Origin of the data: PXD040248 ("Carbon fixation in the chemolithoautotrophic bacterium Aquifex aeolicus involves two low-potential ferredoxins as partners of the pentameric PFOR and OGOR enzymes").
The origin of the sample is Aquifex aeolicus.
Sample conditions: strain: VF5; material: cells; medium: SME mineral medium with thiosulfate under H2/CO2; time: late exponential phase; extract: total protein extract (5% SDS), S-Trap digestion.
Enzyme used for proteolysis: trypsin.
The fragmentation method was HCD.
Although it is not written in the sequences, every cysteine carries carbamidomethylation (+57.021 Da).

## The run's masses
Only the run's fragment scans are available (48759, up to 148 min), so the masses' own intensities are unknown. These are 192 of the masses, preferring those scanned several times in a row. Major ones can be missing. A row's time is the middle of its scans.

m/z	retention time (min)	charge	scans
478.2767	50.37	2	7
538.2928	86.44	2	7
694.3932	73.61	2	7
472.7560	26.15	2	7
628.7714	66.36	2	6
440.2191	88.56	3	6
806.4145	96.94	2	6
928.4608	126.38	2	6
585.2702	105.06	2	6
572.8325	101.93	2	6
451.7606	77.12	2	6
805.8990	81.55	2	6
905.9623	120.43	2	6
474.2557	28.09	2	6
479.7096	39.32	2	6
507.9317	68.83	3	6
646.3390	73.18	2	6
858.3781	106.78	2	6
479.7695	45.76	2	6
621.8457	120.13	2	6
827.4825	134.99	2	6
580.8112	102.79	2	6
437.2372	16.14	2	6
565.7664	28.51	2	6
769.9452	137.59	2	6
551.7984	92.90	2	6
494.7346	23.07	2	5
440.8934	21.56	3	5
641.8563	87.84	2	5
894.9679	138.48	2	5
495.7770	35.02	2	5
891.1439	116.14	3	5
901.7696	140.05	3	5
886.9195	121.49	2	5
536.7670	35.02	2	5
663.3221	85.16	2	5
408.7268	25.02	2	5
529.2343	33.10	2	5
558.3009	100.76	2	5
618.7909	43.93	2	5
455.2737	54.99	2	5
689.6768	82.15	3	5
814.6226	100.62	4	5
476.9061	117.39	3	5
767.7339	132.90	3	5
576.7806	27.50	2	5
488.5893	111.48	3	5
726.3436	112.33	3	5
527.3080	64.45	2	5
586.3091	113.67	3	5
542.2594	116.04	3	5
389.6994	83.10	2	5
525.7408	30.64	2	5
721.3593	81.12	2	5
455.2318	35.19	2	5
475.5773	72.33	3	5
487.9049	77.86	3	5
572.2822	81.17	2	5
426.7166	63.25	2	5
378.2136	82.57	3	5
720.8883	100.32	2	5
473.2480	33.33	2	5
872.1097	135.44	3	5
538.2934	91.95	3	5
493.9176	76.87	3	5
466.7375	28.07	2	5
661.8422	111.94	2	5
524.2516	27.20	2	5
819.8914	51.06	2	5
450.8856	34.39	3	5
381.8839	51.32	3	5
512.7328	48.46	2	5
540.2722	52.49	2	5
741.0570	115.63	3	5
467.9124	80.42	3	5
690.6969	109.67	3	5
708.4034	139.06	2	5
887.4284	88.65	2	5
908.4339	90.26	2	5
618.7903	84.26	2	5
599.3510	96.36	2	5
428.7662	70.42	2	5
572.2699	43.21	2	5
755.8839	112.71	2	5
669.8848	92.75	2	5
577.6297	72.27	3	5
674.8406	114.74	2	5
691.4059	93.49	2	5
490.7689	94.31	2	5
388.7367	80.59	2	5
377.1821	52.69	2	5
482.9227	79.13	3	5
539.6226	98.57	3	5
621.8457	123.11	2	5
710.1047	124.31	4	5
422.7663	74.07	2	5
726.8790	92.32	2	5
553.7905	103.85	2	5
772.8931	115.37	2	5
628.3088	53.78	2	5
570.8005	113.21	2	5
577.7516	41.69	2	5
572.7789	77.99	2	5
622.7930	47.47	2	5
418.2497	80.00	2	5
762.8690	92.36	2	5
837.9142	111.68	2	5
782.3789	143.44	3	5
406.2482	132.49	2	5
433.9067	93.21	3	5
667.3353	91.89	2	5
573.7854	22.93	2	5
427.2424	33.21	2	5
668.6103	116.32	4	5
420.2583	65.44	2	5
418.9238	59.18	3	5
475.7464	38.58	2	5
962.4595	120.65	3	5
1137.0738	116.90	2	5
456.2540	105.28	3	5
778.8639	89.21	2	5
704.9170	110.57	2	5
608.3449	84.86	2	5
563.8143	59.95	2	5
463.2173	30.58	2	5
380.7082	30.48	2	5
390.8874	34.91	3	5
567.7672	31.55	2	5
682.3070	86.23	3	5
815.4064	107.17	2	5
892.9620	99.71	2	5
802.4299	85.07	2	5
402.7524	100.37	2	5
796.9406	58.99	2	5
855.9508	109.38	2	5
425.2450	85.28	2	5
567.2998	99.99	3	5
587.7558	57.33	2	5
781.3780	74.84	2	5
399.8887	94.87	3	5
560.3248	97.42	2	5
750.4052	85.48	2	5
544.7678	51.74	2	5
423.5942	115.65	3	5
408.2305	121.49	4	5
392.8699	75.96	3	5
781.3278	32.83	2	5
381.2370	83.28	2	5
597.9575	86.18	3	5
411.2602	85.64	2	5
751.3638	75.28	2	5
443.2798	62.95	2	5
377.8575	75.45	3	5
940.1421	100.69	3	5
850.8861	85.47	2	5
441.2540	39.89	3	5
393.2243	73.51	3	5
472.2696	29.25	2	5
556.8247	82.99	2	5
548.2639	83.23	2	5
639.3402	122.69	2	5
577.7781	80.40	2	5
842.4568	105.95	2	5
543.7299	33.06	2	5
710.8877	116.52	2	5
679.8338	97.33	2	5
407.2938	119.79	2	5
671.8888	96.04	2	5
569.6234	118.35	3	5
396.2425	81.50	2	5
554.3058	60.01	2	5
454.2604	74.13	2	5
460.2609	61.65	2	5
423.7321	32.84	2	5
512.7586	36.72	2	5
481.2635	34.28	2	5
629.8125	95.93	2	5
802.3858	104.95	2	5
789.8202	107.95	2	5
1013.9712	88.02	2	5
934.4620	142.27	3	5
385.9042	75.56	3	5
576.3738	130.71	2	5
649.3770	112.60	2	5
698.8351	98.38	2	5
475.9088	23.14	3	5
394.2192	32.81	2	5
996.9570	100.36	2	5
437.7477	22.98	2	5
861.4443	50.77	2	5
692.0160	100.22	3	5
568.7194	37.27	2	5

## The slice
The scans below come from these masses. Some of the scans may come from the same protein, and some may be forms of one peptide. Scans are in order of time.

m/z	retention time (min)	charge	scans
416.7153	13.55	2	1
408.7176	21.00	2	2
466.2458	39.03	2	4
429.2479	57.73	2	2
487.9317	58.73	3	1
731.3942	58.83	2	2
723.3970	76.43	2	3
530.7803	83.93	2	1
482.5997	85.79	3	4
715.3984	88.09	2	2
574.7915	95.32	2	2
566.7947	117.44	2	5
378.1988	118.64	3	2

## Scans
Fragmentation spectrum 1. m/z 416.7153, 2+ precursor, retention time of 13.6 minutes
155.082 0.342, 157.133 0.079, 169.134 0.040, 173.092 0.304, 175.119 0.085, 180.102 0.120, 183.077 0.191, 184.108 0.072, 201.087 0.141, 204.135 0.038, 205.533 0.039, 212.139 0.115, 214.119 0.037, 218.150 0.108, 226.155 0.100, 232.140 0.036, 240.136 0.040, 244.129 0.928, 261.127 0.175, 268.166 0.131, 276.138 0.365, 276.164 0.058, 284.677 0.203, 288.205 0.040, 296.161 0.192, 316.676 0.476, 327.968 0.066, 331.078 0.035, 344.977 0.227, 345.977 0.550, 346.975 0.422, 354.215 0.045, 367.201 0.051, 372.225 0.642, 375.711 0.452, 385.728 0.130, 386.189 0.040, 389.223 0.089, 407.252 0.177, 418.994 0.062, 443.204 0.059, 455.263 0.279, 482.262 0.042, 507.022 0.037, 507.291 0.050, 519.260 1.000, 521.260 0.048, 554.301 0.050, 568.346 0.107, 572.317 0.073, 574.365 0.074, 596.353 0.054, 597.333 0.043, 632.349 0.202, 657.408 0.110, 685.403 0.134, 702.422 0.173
Leading candidate: EAIM(ox)KPQ
Match probability: 95%
Runners-up: -
From: Cytochrome c552 (cycB1, O66981)
What each peak is:
y2	244.129
y3	372.225
y4	519.260
y5	632.349
y5 2+	316.676
b2	201.087
y3-H2O	354.215
y4-CH4SO	455.263
y5-CH4SO	568.346
y5-CH4SO 2+	284.677
b2-H2O	183.077
b3-H2O	296.161
a2	173.092
internal KP	226.155
internal IM(ox)	261.127
internal M(ox)K	276.138
internal IM(ox)K	389.223

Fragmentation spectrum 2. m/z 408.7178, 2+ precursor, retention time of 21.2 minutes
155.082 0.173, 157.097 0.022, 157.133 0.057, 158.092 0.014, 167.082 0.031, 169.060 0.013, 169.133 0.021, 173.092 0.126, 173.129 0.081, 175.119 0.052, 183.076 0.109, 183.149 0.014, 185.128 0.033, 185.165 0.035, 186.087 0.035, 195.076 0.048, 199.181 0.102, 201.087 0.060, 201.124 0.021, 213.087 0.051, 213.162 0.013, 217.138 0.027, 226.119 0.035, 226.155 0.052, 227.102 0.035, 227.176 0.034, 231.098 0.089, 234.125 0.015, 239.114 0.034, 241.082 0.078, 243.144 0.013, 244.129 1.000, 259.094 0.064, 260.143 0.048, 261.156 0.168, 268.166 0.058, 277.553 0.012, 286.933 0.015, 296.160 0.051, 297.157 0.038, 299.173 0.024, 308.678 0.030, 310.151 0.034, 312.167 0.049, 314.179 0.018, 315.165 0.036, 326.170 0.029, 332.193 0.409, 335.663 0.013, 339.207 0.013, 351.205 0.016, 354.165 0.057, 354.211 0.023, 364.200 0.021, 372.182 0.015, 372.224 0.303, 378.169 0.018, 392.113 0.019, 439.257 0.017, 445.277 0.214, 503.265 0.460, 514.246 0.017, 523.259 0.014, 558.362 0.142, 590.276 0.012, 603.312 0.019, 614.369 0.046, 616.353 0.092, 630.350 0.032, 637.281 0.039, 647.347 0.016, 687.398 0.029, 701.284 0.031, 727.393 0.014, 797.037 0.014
Against scan 1, this peptide measures about 16.00 Da lighter. Recurring here: that scan's b2, y2 and y3. Moved by the same mass, divided by the ion's charge: that scan's y4 to 503.265, y5 to 616.353, y5 2+ to 308.678.
Leading candidate: EAIMKPQ
Match probability: 98%
Runners-up: -
From: Cytochrome c552 (cycB1, O66981)
What each peak is:
y2	244.129
y3	372.224
y4	503.265
y5	616.353
y5 2+	308.678
b2	201.087
y2-H2O	226.119
y2-NH3	227.102
y3-H2O	354.211
b2-H2O	183.076
b3-H2O	296.160
a2	173.092
internal AI-CO	157.133
internal AI	185.128
internal KP	226.155
internal MK	260.143

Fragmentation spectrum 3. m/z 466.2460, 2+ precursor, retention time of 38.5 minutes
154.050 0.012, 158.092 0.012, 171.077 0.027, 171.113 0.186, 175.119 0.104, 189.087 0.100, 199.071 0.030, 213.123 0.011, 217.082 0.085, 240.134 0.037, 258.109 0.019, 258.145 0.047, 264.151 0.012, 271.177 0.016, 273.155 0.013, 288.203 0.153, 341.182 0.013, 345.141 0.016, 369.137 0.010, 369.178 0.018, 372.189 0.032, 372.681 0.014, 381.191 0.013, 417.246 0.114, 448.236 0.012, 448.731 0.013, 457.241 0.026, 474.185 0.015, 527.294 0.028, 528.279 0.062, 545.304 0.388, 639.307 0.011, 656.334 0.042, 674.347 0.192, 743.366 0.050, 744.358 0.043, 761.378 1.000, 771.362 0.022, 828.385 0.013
Leading candidate: GLSEQELR
Match probability: 99%
Runners-up: -
From: Cytochrome c552 (cycB1, O66981)
What each peak is:
y1	175.119
y2	288.203
y3	417.246
y4	545.304
y4 2+	273.155
y5	674.347
y6	761.378
y6 2+	381.191
b2	171.113
b3	258.145
y1-NH3	158.092
y2-NH3	271.177
y4-H2O	527.294
y4-NH3	528.279
y4-H2O 2+	264.151
y5-H2O	656.334
y6-H2O	743.366
y6-NH3	744.358
y6-H2O 2+	372.189
y6-NH3 2+	372.681
b3-H2O	240.134
b4-H2O	369.178
p-H2O 2+	457.241
internal SE-CO	189.087
internal SE-H2O	199.071
internal SE	217.082
internal EQ	258.109
internal SEQ	345.141
internal SEQE	474.185

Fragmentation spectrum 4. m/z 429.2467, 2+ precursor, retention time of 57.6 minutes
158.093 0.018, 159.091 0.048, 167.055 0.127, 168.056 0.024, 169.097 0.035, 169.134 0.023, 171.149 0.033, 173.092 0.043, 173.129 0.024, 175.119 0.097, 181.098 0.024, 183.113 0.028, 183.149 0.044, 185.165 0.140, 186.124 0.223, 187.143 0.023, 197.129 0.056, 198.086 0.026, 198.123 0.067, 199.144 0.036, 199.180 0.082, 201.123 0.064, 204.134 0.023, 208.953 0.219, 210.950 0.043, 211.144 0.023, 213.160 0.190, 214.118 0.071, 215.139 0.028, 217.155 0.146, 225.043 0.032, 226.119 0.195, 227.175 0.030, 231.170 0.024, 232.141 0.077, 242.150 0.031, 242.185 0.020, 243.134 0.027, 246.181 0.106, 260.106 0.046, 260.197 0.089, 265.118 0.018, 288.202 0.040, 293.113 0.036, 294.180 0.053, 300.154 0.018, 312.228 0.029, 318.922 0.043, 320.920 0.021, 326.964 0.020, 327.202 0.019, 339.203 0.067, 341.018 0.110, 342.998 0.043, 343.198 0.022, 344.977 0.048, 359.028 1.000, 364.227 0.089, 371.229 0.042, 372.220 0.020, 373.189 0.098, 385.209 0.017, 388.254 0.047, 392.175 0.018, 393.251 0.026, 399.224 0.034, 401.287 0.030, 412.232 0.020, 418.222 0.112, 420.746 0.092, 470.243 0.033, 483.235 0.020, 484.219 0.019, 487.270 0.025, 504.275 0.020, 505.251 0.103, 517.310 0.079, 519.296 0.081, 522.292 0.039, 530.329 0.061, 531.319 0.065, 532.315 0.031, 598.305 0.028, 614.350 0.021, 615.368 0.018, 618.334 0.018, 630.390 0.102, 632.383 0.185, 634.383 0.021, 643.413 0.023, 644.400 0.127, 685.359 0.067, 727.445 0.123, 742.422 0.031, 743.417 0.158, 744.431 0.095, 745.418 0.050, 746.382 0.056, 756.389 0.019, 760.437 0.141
Leading candidate: PQLMQLK
Match probability: 90%
Runners-up: -
From: Cytochrome c552 (cycB1, O66981)
What each peak is:
y2	260.197
y3	388.254
y4	519.296
y5	632.383
y6	760.437
b2	226.119
b3	339.203
b4	470.243
b5	598.305
y2-H2O	242.185
y3-NH3	371.229
y6-NH3	743.417
a2	198.123

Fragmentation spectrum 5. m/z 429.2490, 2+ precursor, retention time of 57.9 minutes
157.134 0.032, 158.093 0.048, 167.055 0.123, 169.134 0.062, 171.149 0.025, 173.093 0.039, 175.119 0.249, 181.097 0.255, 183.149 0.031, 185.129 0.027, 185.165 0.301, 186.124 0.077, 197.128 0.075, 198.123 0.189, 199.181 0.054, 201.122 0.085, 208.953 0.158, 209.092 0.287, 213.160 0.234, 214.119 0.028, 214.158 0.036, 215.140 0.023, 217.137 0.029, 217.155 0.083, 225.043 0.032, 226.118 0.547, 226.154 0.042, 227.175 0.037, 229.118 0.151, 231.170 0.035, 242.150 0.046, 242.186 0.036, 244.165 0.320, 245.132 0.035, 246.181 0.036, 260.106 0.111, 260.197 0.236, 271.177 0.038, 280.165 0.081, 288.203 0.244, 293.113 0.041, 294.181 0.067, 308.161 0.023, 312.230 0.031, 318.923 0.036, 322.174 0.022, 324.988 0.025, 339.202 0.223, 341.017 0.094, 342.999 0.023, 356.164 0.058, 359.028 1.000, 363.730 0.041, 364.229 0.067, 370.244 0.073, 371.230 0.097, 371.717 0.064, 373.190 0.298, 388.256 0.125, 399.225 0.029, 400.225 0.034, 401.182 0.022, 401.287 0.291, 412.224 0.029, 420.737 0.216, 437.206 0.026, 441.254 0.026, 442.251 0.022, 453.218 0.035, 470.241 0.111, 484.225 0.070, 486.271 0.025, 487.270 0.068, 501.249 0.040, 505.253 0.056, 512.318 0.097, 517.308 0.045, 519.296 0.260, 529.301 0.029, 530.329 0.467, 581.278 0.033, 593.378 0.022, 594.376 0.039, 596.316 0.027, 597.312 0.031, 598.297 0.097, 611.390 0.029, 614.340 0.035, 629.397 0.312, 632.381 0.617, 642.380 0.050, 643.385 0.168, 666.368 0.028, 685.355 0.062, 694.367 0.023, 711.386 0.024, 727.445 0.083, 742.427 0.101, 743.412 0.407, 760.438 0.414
The same precursor as scan 4 and at about the same time. The peaks in common include scan 4's b3, b4, b5, y2, y3, y4, y5 and y6.
Leading candidate: PQLMQLK
Match probability: 99%
Runners-up: -
From: Cytochrome c552 (cycB1, O66981)
What each peak is:
y2	260.197
y3	388.256
y4	519.296
y5	632.381
y6	760.438
b2	226.118
b3	339.202
b4	470.241
b5	598.297
b6	711.386
y2-H2O	242.186
y3-H2O	370.244
y3-NH3	371.230
y6-NH3	743.412
b2-NH3	209.092
b3-NH3	322.174
b4-NH3	453.218
b5-NH3	581.278
a2	198.123
a4	442.251
p-NH3 2+	420.737
internal QLM	373.190
internal LMQL	486.271
internal QLMQ	501.249

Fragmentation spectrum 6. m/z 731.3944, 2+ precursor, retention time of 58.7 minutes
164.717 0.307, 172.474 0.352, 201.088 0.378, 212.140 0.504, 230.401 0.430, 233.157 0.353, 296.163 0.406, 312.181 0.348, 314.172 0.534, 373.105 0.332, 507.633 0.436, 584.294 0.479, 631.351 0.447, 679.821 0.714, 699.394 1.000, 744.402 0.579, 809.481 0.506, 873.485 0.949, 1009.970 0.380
Relative to scan 1, the neutral mass is about 629.36 Da heavier. Shared peaks include scan 1's b2. Moved by the same mass, divided by the ion's charge: scan 1's y2 to 873.485 (y7 here), y5 2+ to 631.351 (y10 2+ here).
Leading candidate: EAIM(ox)KPQLM(ox)QLK
Match probability: 90%
Runners-up: -
From: Cytochrome c552 (cycB1, O66981)
What each peak is:
y7	873.485
y10 2+	631.351
b2	201.088
b3	314.172
b3-H2O	296.163
p-CH4SO 2+	699.394

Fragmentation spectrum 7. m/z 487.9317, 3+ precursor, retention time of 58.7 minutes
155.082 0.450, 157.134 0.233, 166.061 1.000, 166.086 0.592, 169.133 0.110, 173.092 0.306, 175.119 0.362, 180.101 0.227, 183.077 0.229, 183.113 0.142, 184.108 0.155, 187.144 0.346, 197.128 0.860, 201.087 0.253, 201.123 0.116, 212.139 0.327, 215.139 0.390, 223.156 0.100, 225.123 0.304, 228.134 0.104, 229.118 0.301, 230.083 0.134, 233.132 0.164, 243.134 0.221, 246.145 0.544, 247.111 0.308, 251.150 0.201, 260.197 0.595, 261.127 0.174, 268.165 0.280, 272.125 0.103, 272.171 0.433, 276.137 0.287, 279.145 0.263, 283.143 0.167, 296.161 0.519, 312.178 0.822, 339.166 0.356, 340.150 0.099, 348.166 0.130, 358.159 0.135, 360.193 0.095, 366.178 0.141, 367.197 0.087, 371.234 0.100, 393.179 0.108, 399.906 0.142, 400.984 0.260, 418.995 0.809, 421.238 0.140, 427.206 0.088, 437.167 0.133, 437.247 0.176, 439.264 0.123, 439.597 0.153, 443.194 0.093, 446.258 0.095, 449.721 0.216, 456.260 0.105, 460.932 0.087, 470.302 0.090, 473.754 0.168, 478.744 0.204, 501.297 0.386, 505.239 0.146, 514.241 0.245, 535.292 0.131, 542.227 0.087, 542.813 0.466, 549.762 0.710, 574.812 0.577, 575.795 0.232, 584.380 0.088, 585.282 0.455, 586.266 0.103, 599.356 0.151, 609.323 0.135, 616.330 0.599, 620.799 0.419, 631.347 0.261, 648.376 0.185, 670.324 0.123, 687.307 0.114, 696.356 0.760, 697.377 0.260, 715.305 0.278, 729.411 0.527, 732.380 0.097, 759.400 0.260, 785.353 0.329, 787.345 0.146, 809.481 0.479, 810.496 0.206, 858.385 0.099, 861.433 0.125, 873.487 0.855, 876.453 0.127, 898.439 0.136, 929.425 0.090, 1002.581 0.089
Leading candidate: EAIM(ox)KPQLM(ox)QLK
Match probability: 99%
Runners-up: -
From: Cytochrome c552 (cycB1, O66981)
What each peak is:
y2	260.197
y4	535.292
y5	648.376
y7	873.487
y7 2+	437.247
y8 2+	501.297
y9 2+	574.812
y10 3+	421.238
b2	201.087
y5-CH4SO	584.380
y6-NH3	759.400
y9-CH4SO 2+	542.813
b2-H2O	183.077
b3-H2O	296.161
b4-H2O	443.194
a2	173.092

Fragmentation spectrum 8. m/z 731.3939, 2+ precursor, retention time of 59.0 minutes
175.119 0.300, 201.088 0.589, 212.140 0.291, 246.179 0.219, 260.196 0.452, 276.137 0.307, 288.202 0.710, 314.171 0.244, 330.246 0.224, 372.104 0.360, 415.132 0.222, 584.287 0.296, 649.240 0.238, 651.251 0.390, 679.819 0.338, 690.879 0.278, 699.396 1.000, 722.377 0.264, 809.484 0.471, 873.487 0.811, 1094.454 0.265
Same neutral mass as scan 7, at another charge and at about the same time. Shared peaks include scan 7's b2, y2 and y7.
Leading candidate: EAIM(ox)KPQLM(ox)QLK
Match probability: 90%
Runners-up: -
From: Cytochrome c552 (cycB1, O66981)
What each peak is:
y2	260.196
y7	873.487
b2	201.088
b3	314.171
y7-CH4SO	809.484
p-CH4SO 2+	699.396
p-H2O 2+	722.377

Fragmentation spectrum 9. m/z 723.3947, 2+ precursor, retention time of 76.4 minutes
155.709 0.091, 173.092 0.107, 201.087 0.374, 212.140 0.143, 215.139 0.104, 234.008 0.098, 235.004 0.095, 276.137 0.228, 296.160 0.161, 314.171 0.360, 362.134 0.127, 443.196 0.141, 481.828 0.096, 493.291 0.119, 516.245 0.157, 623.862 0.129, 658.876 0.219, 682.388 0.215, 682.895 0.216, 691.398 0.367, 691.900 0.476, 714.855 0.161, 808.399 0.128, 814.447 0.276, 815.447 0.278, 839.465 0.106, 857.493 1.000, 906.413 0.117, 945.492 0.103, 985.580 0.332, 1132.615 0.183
Compared with scan 8, this peptide measures about 16.00 Da lighter. Shared peaks include that scan's b2 and b3. Shifted by that mass: that scan's y7 to 857.493.
Leading candidate: EAIM(ox)KPQLMQLK
Match probability: 90%
Runners-up: -
From: Cytochrome c552 (cycB1, O66981)
What each peak is:
y7	857.493
y8	985.580
y8 2+	493.291
y9	1132.615
y11 2+	658.876
b2	201.087
b3	314.171
b3-H2O	296.160
b4-H2O	443.196
a2	173.092
p-CH4SO 2+	691.398
internal M(ox)K	276.137
p-CH4SO 2+ isotope	691.900

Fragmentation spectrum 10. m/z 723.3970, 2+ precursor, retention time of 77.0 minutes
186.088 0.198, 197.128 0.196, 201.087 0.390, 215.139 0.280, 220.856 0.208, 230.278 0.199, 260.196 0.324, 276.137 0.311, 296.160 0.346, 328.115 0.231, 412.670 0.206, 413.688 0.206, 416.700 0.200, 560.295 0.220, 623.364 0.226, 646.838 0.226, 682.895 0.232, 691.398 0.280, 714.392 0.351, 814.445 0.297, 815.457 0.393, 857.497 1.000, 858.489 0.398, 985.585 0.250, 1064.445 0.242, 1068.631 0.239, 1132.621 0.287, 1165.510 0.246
Same precursor as scan 9. The peaks in common include that scan's b2, y7, y8 and y9.
Leading candidate: EAIM(ox)KPQLMQLK
Match probability: 90%
Runners-up: -
From: Cytochrome c552 (cycB1, O66981)
What each peak is:
y2	260.196
y7	857.497
y8	985.585
y9	1132.621
y10 2+	623.364
b2	201.087
b3-H2O	296.160
p-CH4SO 2+	691.398
p-H2O 2+	714.392

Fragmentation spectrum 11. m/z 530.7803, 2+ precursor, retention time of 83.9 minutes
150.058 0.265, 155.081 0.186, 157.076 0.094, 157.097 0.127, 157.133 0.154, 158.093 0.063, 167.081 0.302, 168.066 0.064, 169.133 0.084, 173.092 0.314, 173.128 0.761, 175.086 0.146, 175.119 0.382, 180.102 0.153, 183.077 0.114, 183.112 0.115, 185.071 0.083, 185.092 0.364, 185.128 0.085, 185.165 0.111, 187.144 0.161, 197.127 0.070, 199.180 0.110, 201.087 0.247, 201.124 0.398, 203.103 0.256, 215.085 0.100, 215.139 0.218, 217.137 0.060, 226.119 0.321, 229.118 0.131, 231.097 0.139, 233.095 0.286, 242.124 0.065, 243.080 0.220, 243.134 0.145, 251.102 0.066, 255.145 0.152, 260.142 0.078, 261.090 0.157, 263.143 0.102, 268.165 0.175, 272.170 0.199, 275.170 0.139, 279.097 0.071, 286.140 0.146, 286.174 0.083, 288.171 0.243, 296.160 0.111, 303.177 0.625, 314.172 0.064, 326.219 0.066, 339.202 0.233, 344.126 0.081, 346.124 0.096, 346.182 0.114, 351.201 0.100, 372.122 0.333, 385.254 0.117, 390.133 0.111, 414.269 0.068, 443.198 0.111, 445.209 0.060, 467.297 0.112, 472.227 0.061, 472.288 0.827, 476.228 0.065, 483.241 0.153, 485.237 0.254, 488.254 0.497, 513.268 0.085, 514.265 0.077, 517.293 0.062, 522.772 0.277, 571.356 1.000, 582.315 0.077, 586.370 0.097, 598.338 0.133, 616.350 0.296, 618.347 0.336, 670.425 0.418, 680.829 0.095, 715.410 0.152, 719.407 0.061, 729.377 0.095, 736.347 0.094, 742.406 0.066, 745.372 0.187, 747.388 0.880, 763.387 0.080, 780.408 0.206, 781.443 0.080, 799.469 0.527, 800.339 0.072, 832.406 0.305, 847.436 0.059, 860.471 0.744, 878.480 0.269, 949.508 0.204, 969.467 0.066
Compared with scan 2, this peptide measures about 244.12 Da heavier. The peaks in common include that scan's b2. Shifted by that mass: that scan's y2 to 488.254 (y4 here), y3 to 616.350 (y5 here), y4 to 747.388 (y6 here), y5 to 860.471 (y7 here).
Leading candidate: EAIMKPQLM
Match probability: 99%
Runners-up: -
From: Cytochrome c552 (cycB1, O66981)
What each peak is:
y1	150.058
y2	263.143
y4	488.254
y5	616.350
y6	747.388
y7	860.471
b2	201.087
b3	314.172
b4	445.209
b2-H2O	183.077
b3-H2O	296.160
b7-H2O	780.408
a2	173.092
a3	286.174
internal PQL	339.202
internal KPQL	467.297

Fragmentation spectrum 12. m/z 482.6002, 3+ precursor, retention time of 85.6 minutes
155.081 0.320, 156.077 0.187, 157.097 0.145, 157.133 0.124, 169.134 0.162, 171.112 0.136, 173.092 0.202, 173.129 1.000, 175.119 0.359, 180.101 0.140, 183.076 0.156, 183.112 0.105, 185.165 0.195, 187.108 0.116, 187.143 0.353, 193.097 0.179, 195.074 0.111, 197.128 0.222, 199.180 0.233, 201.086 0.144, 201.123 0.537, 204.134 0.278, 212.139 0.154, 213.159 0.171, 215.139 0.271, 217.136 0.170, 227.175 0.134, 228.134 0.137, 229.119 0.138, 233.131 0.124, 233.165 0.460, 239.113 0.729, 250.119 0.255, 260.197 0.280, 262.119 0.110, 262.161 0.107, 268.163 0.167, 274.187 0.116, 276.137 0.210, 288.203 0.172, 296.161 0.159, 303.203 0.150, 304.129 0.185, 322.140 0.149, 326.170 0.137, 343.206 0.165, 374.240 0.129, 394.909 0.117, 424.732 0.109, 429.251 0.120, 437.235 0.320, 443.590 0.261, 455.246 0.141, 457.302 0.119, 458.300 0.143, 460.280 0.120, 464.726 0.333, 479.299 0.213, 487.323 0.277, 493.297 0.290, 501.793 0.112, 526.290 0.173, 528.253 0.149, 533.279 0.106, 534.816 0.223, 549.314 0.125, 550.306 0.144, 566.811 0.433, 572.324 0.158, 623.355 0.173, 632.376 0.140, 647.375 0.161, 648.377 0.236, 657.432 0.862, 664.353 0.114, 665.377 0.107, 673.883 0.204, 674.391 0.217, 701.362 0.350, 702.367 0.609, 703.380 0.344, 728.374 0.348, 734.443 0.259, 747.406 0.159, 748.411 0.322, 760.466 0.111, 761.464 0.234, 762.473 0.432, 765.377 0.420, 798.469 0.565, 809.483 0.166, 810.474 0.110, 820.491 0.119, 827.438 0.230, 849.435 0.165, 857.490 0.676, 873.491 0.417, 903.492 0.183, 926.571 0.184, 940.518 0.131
The same neutral mass as scan 10, in a different charge state, but 9 min later. Shared peaks include scan 10's b2, y2, y7 and y10 2+.
Leading candidate: EAIM(ox)KPQLMQLK
Match probability: 85%
Runners-up: EAIMKPQLM(ox)QLK, 5%
The peaks do not settle the modification site.
From: Cytochrome c552 (cycB1, O66981)
What each peak is (first sequence):
y2	260.197
y5	632.376
y7	857.490
y7 2+	429.251
y8 2+	493.297
y9 2+	566.811
y10 2+	623.355
b2	201.086
y9-CH4SO 2+	534.816
b2-H2O	183.076
b3-H2O	296.161
b8-H2O 2+	455.246
a2	173.092

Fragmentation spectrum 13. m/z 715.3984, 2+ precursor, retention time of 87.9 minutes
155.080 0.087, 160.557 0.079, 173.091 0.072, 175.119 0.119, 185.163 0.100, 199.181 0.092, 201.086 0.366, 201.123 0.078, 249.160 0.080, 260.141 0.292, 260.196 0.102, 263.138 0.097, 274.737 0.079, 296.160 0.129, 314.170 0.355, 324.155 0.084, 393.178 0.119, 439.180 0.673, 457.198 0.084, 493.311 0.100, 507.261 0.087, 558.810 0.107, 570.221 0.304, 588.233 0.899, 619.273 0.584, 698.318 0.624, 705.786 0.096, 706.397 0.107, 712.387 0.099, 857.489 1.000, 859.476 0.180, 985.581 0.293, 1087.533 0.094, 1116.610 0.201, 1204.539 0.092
Compared with scan 9, this peptide measures about 15.99 Da lighter. The peaks in common include scan 9's b2, b3, y7 and y8. Shifted by that mass: that scan's y9 to 1116.610.
Leading candidate: EAIMKPQLMQLK
Match probability: 90%
Runners-up: -
From: Cytochrome c552 (cycB1, O66981)
What each peak is:
y2	260.196
y7	857.489
y8	985.581
y9	1116.610
y9 2+	558.810
b2	201.086
b3	314.170
b3-H2O	296.160
a2	173.091
p-H2O 2+	706.397

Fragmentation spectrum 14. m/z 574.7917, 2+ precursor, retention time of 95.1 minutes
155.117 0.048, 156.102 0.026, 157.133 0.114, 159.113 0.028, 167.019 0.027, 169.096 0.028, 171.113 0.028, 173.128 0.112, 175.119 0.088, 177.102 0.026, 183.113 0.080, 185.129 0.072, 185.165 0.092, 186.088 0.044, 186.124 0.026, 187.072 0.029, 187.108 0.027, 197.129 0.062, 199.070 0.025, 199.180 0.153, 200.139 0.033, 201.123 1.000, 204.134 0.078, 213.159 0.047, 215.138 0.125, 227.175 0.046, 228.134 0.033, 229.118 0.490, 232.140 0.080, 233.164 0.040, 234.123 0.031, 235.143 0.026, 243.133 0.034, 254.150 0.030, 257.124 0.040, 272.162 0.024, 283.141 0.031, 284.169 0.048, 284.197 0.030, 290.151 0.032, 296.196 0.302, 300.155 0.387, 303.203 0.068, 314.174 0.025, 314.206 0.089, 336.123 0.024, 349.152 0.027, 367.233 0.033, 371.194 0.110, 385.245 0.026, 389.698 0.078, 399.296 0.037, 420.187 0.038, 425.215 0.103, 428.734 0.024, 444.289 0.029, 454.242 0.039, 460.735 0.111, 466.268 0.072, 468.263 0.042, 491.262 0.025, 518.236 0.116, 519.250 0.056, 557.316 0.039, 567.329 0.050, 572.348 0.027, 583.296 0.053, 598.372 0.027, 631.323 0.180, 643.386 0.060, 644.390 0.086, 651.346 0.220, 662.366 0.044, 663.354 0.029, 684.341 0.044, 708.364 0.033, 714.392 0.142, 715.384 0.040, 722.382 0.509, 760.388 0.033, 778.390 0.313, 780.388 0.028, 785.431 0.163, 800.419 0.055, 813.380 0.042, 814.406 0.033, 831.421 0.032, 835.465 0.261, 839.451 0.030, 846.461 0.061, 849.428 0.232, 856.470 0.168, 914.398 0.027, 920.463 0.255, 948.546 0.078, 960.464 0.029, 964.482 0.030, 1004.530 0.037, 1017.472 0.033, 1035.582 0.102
Leading candidate: DLAAFIM(ox)SHK
Match probability: 99%
Runners-up: -
From: Cytochrome c552 (cycB1, O66981)
What each peak is:
y2	284.169
y4	518.236
y5	631.323
y6 2+	389.698
y7	849.428
y7 2+	425.215
y8	920.463
y8 2+	460.735
b2	229.118
b3	300.155
b4	371.194
y4-CH4SO	454.242
y6-CH4SO	714.392
y6-H2O	760.388
y7-CH4SO	785.431
y7-H2O	831.421
y8-CH4SO	856.470
y8-CH4SO 2+	428.734
a2	201.123
a3	272.162
internal AAF	290.151
Probable second peptide in the scan: LSLIAGQYVGK (2+, m/z 574.84): y2 204.134, y3 303.203, b3 314.206, y4 466.268, y6 651.346, y7 722.382, y8 835.465, y9 948.546, y10 1035.582

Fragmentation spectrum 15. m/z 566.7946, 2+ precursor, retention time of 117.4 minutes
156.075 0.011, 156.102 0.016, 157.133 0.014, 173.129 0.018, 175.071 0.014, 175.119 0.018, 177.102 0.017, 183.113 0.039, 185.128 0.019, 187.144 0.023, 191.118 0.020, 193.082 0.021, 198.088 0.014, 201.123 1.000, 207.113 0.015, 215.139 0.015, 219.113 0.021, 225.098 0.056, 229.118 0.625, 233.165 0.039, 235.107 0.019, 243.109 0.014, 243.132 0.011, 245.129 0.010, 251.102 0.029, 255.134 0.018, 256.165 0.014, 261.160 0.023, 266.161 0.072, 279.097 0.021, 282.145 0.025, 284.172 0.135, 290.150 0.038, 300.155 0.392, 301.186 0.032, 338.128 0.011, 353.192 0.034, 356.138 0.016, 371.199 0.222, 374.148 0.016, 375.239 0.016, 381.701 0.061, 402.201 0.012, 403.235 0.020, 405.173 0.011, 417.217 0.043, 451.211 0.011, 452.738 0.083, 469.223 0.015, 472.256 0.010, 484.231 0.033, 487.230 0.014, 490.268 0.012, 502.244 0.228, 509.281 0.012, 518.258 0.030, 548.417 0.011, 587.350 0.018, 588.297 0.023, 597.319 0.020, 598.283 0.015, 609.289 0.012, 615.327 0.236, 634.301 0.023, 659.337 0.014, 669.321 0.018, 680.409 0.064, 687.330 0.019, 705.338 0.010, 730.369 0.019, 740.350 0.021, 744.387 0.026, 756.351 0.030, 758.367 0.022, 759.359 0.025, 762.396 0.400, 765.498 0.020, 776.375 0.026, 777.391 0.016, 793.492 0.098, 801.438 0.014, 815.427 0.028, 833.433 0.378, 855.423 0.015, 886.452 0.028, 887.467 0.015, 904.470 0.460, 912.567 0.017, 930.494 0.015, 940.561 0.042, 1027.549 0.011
Against scan 14, the neutral mass is about 15.99 Da lighter. Recurring here: that scan's b2, b3 and y2. Shifted by that mass, divided by the ion's charge: scan 14's y4 to 502.244, y5 to 615.327, y6 2+ to 381.701, y7 to 833.433, y7 2+ to 417.217.
Leading candidate: DLAAFIMSHK
Match probability: 99%
Runners-up: -
From: Cytochrome c552 (cycB1, O66981)
What each peak is:
y2	284.172
y4	502.244
y5	615.327
y6 2+	381.701
y7	833.433
y7 2+	417.217
y8	904.470
y8 2+	452.738
y9 2+	509.281
b2	229.118
b3	300.155
b5	518.258
y2-H2O	266.161
y3-H2O	353.192
y4-H2O	484.231
y5-H2O	597.319
y7-H2O	815.427
y8-H2O	886.452
b3-H2O	282.145
a2	201.123
a5	490.268
internal LA-CO	157.133
internal LA	185.128
internal AF-CO	191.118
internal AF	219.113
internal SH	225.098
internal FI-CO	233.165
internal IM	245.129
internal LAA	256.165
internal FI	261.160
internal AAF	290.150
internal MSH-H2O	338.128
internal MSH	356.138
internal LAAF	403.235
internal IMSH	469.223

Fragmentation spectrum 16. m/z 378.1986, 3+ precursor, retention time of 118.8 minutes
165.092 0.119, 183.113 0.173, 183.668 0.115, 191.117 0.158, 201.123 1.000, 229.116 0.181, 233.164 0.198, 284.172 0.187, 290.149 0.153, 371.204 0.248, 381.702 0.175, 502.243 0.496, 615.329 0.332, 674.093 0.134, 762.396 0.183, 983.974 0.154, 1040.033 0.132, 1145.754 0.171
The same neutral mass as scan 15, at another charge. Recurring here: that scan's b2, y2, y4, y5 and y6 2+.
Leading candidate: DLAAFIMSHK
Match probability: 99%
Runners-up: -
From: Cytochrome c552 (cycB1, O66981)
What each peak is:
y2	284.172
y3	371.204
y4	502.243
y5	615.329
y6 2+	381.702
b2	229.116
a2	201.123
internal AAF	290.149

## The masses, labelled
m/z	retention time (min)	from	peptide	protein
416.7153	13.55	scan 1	EAIM(ox)KPQ	cycB1
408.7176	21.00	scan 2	EAIMKPQ	cycB1
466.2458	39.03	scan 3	GLSEQELR	cycB1
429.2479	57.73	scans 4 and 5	PQLMQLK	cycB1
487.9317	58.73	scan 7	EAIM(ox)KPQLM(ox)QLK	cycB1
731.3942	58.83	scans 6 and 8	EAIM(ox)KPQLM(ox)QLK	cycB1
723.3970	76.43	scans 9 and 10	EAIM(ox)KPQLMQLK	cycB1
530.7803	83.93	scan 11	EAIMKPQLM	cycB1
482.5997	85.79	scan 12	EAIM(ox)KPQLMQLK (site uncertain)	cycB1
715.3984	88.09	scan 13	EAIMKPQLMQLK	cycB1
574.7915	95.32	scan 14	DLAAFIM(ox)SHK	cycB1
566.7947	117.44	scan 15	DLAAFIMSHK	cycB1
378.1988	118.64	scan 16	DLAAFIMSHK	cycB1

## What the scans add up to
- Scans 1, 2, 3, 4, 5, 6, 7, 8, 9, 10, 11, 12, 13, 14, 15 and 16: 6 peptides of Cytochrome c552 (cycB1, O66981). These scans cover residues 137-166 of its 166 residues.